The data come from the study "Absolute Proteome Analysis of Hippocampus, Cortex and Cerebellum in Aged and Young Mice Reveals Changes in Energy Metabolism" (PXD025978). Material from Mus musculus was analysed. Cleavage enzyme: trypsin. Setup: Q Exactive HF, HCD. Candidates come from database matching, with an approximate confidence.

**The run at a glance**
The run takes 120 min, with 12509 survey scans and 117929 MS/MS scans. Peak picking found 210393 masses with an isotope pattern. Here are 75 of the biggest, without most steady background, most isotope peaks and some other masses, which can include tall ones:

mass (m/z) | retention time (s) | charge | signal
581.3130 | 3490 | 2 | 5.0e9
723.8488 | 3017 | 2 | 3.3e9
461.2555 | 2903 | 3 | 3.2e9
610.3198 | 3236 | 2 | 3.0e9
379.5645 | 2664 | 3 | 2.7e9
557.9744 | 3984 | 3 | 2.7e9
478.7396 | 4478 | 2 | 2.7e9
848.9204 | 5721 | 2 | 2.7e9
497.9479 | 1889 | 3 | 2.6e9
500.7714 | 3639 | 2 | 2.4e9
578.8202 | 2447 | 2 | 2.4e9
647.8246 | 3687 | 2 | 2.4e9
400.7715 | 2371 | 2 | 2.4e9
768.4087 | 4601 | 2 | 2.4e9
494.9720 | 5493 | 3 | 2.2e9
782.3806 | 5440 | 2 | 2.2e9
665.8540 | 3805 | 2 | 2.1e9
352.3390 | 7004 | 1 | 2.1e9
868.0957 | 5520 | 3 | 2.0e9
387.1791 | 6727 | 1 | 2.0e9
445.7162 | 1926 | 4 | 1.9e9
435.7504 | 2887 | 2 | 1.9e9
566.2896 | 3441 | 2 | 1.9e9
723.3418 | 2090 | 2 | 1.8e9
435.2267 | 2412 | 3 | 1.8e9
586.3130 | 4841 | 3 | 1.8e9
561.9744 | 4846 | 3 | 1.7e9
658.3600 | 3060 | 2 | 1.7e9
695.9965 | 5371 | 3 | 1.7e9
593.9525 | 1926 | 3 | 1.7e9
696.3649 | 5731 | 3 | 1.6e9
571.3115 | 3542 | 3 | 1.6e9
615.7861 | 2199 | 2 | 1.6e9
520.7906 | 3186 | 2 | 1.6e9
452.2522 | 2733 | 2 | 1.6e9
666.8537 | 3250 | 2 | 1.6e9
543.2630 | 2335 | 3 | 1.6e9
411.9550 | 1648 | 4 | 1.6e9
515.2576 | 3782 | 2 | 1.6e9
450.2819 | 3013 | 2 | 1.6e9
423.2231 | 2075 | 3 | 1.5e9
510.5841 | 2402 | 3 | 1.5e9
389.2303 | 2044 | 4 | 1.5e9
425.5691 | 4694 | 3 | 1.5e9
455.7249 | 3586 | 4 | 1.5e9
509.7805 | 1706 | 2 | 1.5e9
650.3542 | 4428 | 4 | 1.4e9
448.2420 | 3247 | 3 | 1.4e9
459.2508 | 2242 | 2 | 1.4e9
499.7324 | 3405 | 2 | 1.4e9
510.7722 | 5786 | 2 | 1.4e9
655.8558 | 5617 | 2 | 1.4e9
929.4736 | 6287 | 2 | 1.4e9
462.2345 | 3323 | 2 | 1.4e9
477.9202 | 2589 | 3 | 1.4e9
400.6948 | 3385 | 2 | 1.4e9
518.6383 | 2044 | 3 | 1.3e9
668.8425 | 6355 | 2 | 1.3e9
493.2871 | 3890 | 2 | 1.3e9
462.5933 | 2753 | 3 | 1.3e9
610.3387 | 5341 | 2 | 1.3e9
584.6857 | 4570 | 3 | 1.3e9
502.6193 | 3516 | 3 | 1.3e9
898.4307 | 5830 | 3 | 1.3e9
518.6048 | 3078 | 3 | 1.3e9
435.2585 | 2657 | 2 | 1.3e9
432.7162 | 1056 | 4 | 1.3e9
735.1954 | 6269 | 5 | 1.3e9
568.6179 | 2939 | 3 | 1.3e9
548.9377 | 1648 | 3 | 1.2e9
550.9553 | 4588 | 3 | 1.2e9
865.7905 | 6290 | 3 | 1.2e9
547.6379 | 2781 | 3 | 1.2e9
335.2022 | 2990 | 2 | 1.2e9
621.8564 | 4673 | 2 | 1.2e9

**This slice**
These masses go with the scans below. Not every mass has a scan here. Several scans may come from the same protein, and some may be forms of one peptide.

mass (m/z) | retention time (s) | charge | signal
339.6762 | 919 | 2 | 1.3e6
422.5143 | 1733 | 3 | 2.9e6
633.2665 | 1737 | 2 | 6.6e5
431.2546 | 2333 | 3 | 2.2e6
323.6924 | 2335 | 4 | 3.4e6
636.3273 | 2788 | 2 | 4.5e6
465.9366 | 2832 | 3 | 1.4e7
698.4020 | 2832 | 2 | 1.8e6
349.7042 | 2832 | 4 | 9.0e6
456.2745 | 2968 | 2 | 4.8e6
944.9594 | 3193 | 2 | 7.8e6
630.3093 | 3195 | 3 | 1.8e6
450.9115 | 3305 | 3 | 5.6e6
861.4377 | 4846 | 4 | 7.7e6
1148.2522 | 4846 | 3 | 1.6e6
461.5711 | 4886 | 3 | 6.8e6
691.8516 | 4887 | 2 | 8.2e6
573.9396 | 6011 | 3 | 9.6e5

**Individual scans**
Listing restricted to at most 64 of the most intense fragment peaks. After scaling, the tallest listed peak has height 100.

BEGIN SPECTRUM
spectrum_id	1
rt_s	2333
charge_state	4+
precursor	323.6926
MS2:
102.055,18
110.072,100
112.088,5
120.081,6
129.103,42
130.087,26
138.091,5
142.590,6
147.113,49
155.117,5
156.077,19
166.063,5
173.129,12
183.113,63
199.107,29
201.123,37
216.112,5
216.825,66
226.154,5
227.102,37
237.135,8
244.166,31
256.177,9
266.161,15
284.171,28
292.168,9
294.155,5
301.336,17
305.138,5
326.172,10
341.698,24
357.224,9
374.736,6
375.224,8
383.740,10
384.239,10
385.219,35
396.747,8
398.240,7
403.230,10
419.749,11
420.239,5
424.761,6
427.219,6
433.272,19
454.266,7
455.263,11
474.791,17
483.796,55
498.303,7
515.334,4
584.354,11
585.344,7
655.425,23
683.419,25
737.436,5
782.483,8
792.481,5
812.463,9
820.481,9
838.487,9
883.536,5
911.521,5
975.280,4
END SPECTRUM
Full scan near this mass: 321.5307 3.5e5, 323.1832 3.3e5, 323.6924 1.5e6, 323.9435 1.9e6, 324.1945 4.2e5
Putative peptide: PEVTVRLNVHK (99%)
Fragment matches:
  147.113 y1
  284.171 y2
  142.590 y2++
  383.740 y6++
  433.272 y7++
  483.796 y8++
  227.102 b2
  326.172 b3
  427.219 b4
  341.698 b6++
  398.240 b7++
  455.263 b8++
  129.103 y1-H2O
  130.087 y1-NH3
  266.161 y2-H2O
  375.224 y6-NH3++
  424.761 y7-NH3++
  474.791 y8-H2O++
  199.107 a2
  173.129 int. VT-CO
  183.113 int. VT-H2O
  201.123 int. VT
  237.135 int. VH
  256.177 int. VR
  357.224 int. TVR
  102.055 immonium E
  110.072 immonium H
  112.088 immonium R-NH3

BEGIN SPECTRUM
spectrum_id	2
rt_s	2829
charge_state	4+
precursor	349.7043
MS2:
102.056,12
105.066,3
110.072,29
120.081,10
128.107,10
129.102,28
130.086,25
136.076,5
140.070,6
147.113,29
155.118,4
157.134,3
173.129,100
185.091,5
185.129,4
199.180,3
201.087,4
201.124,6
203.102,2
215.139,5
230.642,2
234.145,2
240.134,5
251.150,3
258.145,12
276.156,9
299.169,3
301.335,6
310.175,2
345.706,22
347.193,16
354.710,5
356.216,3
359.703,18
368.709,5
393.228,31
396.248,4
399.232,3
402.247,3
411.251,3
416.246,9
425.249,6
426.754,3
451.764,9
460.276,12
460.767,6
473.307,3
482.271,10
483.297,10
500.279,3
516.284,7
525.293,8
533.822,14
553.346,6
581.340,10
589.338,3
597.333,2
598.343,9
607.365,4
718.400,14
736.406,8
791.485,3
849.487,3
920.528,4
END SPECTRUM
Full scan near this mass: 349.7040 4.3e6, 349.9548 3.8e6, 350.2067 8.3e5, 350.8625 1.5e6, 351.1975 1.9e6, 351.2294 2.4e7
Putative peptide: SIETLRVHLAEK (99%)
Fragment matches:
  147.113 y1
  276.156 y2
  347.193 y3
  460.276 y4
  230.642 y4++
  597.333 y5
  299.169 y5++
  426.754 y7++
  483.297 y8++
  533.822 y9++
  356.216 y9+++
  598.343 y10++
  399.232 y10+++
  201.124 b2
  129.102 y1-H2O
  130.086 y1-NH3
  258.145 y2-H2O
  589.338 y10-H2O++
  173.129 a2
  157.134 int. LA-CO
  185.129 int. LA
  201.087 int. AE
  215.139 int. TL
  251.150 int. HL
  500.279 int. ETLR
  102.056 immonium E
  110.072 immonium H

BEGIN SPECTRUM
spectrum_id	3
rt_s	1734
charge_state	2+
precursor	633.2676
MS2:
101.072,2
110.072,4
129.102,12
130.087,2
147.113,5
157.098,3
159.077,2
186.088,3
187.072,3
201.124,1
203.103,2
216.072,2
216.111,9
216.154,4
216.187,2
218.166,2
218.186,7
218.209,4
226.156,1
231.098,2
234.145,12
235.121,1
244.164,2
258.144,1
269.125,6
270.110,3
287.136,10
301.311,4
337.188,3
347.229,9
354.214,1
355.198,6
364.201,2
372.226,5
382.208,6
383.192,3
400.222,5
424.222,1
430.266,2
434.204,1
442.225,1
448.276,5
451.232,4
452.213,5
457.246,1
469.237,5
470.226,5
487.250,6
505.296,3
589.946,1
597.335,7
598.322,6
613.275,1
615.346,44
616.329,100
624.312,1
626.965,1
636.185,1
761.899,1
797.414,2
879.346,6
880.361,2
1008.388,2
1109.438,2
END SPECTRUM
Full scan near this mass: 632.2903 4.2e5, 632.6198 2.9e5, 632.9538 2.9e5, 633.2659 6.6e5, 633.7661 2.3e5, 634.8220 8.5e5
Putative peptide: GVTECYECHPK (85%); else something unlisted (15%)
Fragment matches:
  147.113 y1
  244.164 y2
  613.275 y5
  879.346 y7
  1008.388 y8
  1109.438 y9
  157.098 b2
  258.144 b3
  130.087 y1-NH3
  226.156 y2-H2O
  364.201 y3-NH3
  129.102 a2
  110.072 immonium H

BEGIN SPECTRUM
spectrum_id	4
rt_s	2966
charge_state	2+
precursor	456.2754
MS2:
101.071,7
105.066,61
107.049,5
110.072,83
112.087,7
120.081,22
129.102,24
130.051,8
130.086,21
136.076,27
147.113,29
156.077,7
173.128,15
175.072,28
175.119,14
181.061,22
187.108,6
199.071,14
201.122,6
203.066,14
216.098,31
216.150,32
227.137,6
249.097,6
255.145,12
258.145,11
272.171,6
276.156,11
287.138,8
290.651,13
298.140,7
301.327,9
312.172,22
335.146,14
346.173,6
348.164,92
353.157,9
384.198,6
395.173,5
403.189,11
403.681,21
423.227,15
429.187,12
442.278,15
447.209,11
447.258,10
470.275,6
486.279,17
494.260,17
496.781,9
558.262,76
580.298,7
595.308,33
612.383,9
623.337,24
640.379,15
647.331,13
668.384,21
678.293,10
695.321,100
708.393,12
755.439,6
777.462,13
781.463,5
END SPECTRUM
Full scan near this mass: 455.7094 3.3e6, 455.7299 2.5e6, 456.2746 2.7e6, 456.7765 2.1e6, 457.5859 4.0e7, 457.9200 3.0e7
Putative peptide: [+42.0106]-ALSRGLPR (90%)
Fragment matches:
  175.119 y1
  272.171 y2
  442.278 y4
  227.137 b2
  470.275 b4
  640.379 b6
  255.145 y2-NH3
  668.384 y6-NH3
  781.463 y7-NH3
  612.383 a6
  112.087 immonium R-NH3
Looks chimeric with: DSLTAFEK, 2+, precursor 455.73. Ions: y1 147.113, b2 203.066, y2 276.156, y3 423.227, y4 494.260, y5 595.308, y6 708.393

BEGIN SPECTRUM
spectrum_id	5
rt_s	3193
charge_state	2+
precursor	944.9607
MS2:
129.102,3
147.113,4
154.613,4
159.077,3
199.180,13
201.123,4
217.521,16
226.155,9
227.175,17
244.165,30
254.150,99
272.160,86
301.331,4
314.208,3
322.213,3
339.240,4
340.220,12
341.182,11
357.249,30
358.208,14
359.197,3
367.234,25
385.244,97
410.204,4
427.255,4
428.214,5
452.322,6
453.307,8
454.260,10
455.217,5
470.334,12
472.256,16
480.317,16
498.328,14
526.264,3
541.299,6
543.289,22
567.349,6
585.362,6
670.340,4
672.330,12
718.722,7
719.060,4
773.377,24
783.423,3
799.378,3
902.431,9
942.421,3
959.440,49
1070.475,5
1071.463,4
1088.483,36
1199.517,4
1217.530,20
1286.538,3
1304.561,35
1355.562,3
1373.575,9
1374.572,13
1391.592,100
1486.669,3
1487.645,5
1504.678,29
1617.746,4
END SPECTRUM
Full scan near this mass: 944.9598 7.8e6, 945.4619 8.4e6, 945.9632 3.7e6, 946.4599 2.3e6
Putative peptide: GTILISSEEGETEANNPK (99%)
Fragment matches:
  147.113 y1
  244.165 y2
  358.208 y3
  472.256 y4
  543.289 y5
  672.330 y6
  773.377 y7
  959.440 y9
  1088.483 y10
  1217.530 y11
  1304.561 y12
  1391.592 y13
  1504.678 y14
  1617.746 y15
  159.077 b2
  272.160 b3
  385.244 b4
  498.328 b5
  585.362 b6
  129.102 y1-H2O
  226.155 y2-H2O
  341.182 y3-NH3
  526.264 y5-NH3
  942.421 y9-NH3
  1070.475 y10-H2O
  1071.463 y10-NH3
  1199.517 y11-H2O
  1286.538 y12-H2O
  1373.575 y13-H2O
  1374.572 y13-NH3
  1486.669 y14-H2O
  1487.645 y14-NH3
  254.150 b3-H2O
  367.234 b4-H2O
  480.317 b5-H2O
  567.349 b6-H2O
  783.423 b8-H2O
  357.249 a4
  470.334 a5
  199.180 int. IL-CO
  201.123 int. IS
  227.175 int. IL
  314.208 int. LIS

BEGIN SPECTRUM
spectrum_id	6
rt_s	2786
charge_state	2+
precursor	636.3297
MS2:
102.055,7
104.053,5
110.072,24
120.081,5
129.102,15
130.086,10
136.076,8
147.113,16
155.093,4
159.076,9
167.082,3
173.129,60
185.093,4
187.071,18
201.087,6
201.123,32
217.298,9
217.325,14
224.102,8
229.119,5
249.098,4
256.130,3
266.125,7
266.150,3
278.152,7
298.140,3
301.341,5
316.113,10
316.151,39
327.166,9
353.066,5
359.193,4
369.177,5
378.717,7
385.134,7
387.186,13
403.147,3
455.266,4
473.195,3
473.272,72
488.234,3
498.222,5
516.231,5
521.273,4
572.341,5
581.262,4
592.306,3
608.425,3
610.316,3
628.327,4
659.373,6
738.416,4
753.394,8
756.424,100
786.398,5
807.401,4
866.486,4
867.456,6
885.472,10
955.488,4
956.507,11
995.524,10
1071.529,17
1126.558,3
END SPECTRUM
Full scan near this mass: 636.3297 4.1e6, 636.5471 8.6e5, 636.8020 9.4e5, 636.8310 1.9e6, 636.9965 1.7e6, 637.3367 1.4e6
Putative peptide: SLDAEPSVPSAAK (99%)
Fragment matches:
  147.113 y1
  473.272 y5
  572.341 y6
  659.373 y7
  756.424 y8
  378.717 y8++
  885.472 y9
  956.507 y10
  1071.529 y11
  201.123 b2
  316.151 b3
  387.186 b4
  516.231 b5
  129.102 y1-H2O
  130.086 y1-NH3
  359.193 y4-NH3
  455.266 y5-H2O
  738.416 y8-H2O
  867.456 y9-H2O
  298.140 b3-H2O
  369.177 b4-H2O
  498.222 b5-H2O
  173.129 a2
  488.234 a5
  159.076 int. SA
  167.082 int. PS-H2O
  185.093 int. PS
  187.071 int. DA
  201.087 int. AE
  229.119 int. LD
  256.130 int. PSA
  316.113 int. DAE
  327.166 int. PSAA
  102.055 immonium E

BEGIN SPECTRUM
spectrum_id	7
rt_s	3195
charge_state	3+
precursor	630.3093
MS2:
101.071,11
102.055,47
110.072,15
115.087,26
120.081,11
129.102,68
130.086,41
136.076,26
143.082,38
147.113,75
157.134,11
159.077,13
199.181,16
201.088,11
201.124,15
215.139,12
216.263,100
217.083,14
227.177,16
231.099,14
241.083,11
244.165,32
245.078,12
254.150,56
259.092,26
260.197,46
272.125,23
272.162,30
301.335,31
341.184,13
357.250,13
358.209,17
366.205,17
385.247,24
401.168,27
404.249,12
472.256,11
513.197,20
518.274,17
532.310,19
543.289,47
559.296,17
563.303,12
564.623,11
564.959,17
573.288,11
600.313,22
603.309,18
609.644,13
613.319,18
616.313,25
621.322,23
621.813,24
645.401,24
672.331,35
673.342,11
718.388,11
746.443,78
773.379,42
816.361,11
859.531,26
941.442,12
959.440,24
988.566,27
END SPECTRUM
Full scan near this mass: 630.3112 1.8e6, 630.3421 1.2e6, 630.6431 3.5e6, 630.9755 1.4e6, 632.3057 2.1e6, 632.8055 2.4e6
Same neutral mass as scan 5, in a different charge state and at about the same time. The peaks in common include that scan's y1, y2, y3, y4, y5, y6, y7 and y9.
Putative peptide: GTILISSEEGETEANNPK (99%)
Fragment matches:
  147.113 y1
  244.165 y2
  358.209 y3
  472.256 y4
  543.289 y5
  672.331 y6
  773.379 y7
  959.440 y9
  159.077 b2
  272.162 b3
  385.247 b4
  129.102 y1-H2O
  130.086 y1-NH3
  341.184 y3-NH3
  941.442 y9-H2O
  254.150 b3-H2O
  357.250 a4
  102.055 immonium E

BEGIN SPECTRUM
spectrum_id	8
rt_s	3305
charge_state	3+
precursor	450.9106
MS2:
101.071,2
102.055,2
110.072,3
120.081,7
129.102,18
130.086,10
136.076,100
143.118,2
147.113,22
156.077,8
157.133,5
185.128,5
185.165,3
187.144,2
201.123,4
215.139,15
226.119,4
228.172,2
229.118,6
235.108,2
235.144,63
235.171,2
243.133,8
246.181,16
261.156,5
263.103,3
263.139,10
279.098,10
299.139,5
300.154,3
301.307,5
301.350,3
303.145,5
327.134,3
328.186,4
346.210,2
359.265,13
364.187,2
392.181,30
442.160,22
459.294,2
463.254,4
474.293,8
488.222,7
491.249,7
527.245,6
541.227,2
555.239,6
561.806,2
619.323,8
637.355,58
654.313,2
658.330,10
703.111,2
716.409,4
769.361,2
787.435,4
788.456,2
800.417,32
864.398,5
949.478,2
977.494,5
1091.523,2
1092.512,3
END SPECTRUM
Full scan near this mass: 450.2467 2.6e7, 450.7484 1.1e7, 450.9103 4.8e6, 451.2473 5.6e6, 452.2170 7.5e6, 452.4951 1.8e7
Putative peptide: IDQCRTIFLNK (80%); else something unlisted (20%)
Fragment matches:
  147.113 y1
  261.156 y2
  561.806 y9++
  619.323 y10++
  229.118 b2
  977.494 b8
  129.102 y1-H2O
  130.086 y1-NH3
  201.123 a2
  101.071 immonium Q
  120.081 immonium F

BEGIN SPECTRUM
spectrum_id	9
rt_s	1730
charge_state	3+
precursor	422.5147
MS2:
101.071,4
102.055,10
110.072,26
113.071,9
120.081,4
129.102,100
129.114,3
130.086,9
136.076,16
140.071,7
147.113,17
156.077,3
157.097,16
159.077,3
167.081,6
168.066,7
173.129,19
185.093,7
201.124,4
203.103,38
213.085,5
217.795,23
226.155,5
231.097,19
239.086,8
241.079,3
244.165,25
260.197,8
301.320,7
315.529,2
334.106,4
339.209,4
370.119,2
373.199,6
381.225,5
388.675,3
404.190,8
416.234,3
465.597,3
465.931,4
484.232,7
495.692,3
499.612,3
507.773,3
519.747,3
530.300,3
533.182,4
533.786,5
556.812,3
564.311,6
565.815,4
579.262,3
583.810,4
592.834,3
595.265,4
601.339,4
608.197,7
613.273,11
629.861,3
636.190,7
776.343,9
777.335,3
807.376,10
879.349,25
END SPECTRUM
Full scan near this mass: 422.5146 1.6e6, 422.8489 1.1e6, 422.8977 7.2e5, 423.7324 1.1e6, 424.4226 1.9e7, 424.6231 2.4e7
The same neutral mass as scan 3, at another charge and at about the same time. Recurring here: scan 3's b2, y1, y2, y5 and y7.
Putative peptide: GVTECYECHPK (99%)
Fragment matches:
  147.113 y1
  244.165 y2
  381.225 y3
  484.232 y4
  613.273 y5
  776.343 y6
  388.675 y6++
  879.349 y7
  157.097 b2
  130.086 y1-NH3
  226.155 y2-H2O
  595.265 y5-H2O
  495.692 y8-H2O++
  129.102 a2
  173.129 int. VT-CO
  201.124 int. VT
  203.103 int. TE-CO
  213.085 int. TE-H2O
  231.097 int. TE
  334.106 int. TEC
  370.119 int. ECH
  533.182 int. YECH
  102.055 immonium E
  110.072 immonium H
  136.076 immonium Y

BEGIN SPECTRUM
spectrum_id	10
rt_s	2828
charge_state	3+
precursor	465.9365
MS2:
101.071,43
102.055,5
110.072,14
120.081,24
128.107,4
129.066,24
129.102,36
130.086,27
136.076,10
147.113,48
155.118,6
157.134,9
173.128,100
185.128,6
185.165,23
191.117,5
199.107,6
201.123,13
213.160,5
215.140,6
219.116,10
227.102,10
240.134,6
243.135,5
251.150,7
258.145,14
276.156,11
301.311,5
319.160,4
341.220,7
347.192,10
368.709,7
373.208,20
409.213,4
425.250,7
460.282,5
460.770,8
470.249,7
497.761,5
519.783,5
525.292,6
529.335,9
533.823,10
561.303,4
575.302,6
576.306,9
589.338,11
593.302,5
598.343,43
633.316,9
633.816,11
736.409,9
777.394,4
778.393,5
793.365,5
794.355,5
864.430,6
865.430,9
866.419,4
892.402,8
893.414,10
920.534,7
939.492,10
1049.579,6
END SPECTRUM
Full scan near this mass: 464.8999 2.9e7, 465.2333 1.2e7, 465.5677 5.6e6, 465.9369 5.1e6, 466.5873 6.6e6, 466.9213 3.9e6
Same neutral mass as scan 2, at another charge and at about the same time. The peaks in common include that scan's b2, y1, y2, y3, y4, y9++ and y10++.
Putative peptide: SIETLRVHLAEK (99%)
Fragment matches:
  147.113 y1
  276.156 y2
  347.192 y3
  460.282 y4
  533.823 y9++
  598.343 y10++
  201.123 b2
  129.102 y1-H2O
  130.086 y1-NH3
  258.145 y2-H2O
  589.338 y10-H2O++
  173.128 a2
  102.055 immonium E
  110.072 immonium H

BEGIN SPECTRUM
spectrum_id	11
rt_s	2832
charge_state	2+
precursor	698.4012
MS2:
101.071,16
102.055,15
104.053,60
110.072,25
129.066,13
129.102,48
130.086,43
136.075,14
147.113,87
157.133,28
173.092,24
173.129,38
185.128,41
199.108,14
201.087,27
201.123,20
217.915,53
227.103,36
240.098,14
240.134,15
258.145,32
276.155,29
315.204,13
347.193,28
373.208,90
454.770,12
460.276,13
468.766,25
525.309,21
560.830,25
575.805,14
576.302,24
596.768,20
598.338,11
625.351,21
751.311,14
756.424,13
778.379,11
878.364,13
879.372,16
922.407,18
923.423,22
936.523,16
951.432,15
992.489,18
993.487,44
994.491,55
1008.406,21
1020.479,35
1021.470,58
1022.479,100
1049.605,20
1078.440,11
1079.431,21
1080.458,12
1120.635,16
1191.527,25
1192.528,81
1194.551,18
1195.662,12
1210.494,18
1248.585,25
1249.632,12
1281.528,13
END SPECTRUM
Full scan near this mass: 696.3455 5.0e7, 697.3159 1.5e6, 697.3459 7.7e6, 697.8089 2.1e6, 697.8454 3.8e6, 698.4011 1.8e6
Same neutral mass as scan 10, in a different charge state and at about the same time. Shared peaks include that scan's b2, y1, y2, y3, y4 and y10++.
Putative peptide: SIETLRVHLAEK (90%)
Fragment matches:
  147.113 y1
  276.155 y2
  347.193 y3
  460.276 y4
  1195.662 y10
  598.338 y10++
  201.123 b2
  936.523 b8
  468.766 b8++
  1049.605 b9
  525.309 b9++
  1120.635 b10
  560.830 b10++
  625.351 b11++
  129.102 y1-H2O
  130.086 y1-NH3
  258.145 y2-H2O
  173.129 a2
  102.055 immonium E
  110.072 immonium H

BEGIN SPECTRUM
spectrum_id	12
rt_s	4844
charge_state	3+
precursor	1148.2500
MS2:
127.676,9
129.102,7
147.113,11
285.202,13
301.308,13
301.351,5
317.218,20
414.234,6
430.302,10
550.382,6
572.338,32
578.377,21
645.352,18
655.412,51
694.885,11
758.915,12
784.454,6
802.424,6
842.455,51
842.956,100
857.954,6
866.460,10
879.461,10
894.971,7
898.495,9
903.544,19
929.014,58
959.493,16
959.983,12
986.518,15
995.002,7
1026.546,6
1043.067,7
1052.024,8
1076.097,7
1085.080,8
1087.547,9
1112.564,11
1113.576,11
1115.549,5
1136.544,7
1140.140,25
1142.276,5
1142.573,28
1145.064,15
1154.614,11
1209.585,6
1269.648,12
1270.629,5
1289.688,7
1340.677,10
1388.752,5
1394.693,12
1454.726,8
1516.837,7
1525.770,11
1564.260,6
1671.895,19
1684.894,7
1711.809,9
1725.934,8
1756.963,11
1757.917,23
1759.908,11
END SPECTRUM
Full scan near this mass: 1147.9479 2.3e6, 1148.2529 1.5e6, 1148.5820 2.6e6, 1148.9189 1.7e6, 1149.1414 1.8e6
Putative peptide: RKPPVPLDWAEVQSQGEANADQQNEPQLGLK (99%)
Fragment matches:
  147.113 y1
  317.218 y3
  430.302 y4
  655.412 y6
  784.454 y7
  898.495 y8
  1026.546 y9
  1154.614 y10
  1269.648 y11
  1340.677 y12
  1454.726 y13
  1525.770 y14
  1711.809 y16
  285.202 b2
  578.377 b5
  903.544 b8
  1289.688 b11
  645.352 b11++
  1388.752 b12
  694.885 b12++
  1516.837 b13
  758.915 b13++
  802.424 b14++
  866.460 b15++
  894.971 b16++
  959.493 b17++
  995.002 b18++
  1052.024 b19++
  1087.547 b20++
  1145.064 b21++
  129.102 y1-H2O
  857.954 b15-NH3++
  1136.544 b21-NH3++
  550.382 a5
  1142.573 parent-NH3+++

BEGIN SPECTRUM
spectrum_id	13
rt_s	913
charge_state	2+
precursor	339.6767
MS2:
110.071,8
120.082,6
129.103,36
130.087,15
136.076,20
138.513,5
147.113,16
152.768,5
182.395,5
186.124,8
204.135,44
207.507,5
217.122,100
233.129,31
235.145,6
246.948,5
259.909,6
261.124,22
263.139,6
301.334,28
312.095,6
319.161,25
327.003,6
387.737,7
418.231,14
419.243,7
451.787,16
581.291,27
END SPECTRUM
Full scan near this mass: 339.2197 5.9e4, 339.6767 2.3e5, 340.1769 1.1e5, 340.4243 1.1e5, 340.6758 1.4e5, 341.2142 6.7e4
Putative peptide: not identified

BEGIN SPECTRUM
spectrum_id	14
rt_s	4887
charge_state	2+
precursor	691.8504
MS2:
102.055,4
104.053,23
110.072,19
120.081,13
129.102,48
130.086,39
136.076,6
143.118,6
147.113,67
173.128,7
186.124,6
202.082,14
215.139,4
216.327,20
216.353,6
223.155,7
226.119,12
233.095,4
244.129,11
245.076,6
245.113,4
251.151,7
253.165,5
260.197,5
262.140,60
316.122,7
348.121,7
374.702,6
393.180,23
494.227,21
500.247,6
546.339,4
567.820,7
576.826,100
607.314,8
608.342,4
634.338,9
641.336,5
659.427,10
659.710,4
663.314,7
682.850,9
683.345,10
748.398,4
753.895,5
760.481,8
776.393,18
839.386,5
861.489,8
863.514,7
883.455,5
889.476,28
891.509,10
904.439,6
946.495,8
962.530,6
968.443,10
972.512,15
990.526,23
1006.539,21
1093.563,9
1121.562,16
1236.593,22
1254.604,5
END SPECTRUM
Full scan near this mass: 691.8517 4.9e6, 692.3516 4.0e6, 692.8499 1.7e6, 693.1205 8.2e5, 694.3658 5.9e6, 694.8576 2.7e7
Putative peptide: DDIRYLLTMDK (99%)
Fragment matches:
  147.113 y1
  262.140 y2
  393.180 y3
  494.227 y4
  607.314 y5
  883.455 y7
  576.826 y9++
  634.338 y10++
  500.247 b4
  663.314 b5
  776.393 b6
  889.476 b7
  990.526 b8
  1121.562 b9
  1236.593 b10
  129.102 y1-H2O
  130.086 y1-NH3
  244.129 y2-H2O
  245.113 y2-NH3
  567.820 y9-H2O++
  972.512 b8-H2O
  748.398 a6
  962.530 a8
  1093.563 a9
  682.850 parent-H2O++
  683.345 parent-NH3++
  215.139 int. LT
  233.095 int. TM
  348.121 int. TMD
  546.339 int. IRYL
  104.053 immonium M
  136.076 immonium Y

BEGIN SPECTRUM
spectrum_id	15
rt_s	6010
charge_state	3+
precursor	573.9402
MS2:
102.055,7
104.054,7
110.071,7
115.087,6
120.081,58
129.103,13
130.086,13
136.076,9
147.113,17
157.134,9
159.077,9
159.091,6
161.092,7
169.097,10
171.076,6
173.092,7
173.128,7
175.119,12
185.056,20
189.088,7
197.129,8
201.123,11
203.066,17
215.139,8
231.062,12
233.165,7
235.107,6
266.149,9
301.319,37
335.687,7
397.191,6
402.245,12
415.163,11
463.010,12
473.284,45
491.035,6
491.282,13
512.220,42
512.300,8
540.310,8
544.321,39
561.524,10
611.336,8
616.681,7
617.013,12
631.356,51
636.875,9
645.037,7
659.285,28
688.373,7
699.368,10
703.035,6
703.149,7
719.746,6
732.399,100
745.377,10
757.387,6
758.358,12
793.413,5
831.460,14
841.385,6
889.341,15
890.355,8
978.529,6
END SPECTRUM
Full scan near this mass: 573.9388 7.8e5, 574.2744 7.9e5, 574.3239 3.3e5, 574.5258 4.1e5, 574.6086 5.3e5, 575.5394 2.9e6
Putative peptide: DDPPAMDFVTSAANLR (99%)
Fragment matches:
  175.119 y1
  402.245 y3
  473.284 y4
  544.321 y5
  631.356 y6
  732.399 y7
  978.529 y9
  745.377 y14++
  231.062 b2
  889.341 b8
  203.066 a2
  159.077 int. SA
  161.092 int. TS-CO
  169.097 int. PA
  171.076 int. TS-H2O
  173.128 int. VT-CO
  189.088 int. TS
  201.123 int. VT
  266.149 int. PPA
  397.191 int. PPAM
  415.163 int. PAMD
  512.220 int. PPAMD
  659.285 int. PPAMDF
  104.054 immonium M
  120.081 immonium F

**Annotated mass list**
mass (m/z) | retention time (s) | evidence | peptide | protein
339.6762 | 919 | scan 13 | not assigned | -
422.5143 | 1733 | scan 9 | GVTECYECHPK | Uba2
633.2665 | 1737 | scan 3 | GVTECYECHPK | Uba2
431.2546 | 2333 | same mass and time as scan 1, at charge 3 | PEVTVRLNVHK | Uba2
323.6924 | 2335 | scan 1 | PEVTVRLNVHK | Uba2
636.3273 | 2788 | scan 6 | SLDAEPSVPSAAK | Pogz
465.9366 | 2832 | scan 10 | SIETLRVHLAEK | Uba2
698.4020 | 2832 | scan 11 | SIETLRVHLAEK | Uba2
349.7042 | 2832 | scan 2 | SIETLRVHLAEK | Uba2
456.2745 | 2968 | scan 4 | [+42.0106]-ALSRGLPR | Uba2
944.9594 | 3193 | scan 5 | GTILISSEEGETEANNPK | Uba2
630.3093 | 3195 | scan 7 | GTILISSEEGETEANNPK | Uba2
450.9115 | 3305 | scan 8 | IDQCRTIFLNK (uncertain) | Uba2, if the peptide is right
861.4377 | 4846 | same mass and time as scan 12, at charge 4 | RKPPVPLDWAEVQSQGEANADQQNEPQLGLK | Uba2
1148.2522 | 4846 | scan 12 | RKPPVPLDWAEVQSQGEANADQQNEPQLGLK | Uba2
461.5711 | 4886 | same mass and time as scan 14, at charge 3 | DDIRYLLTMDK | Uba2
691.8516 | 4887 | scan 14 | DDIRYLLTMDK | Uba2
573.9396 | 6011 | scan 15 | DDPPAMDFVTSAANLR | Uba2

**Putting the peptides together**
- Scans 1, 2, 3, 4, 5, 7, 9, 10, 11, 12, 14 and 15: 8 peptides of SUMO-activating enzyme subunit 2 (Uba2, Q9Z1F9). These scans cover residues 2-9, 154-164, 261-271, 276-306, 323-334, 345-360, 446-456 and 485-502 of its 638 residues. Scan 8 may belong here too.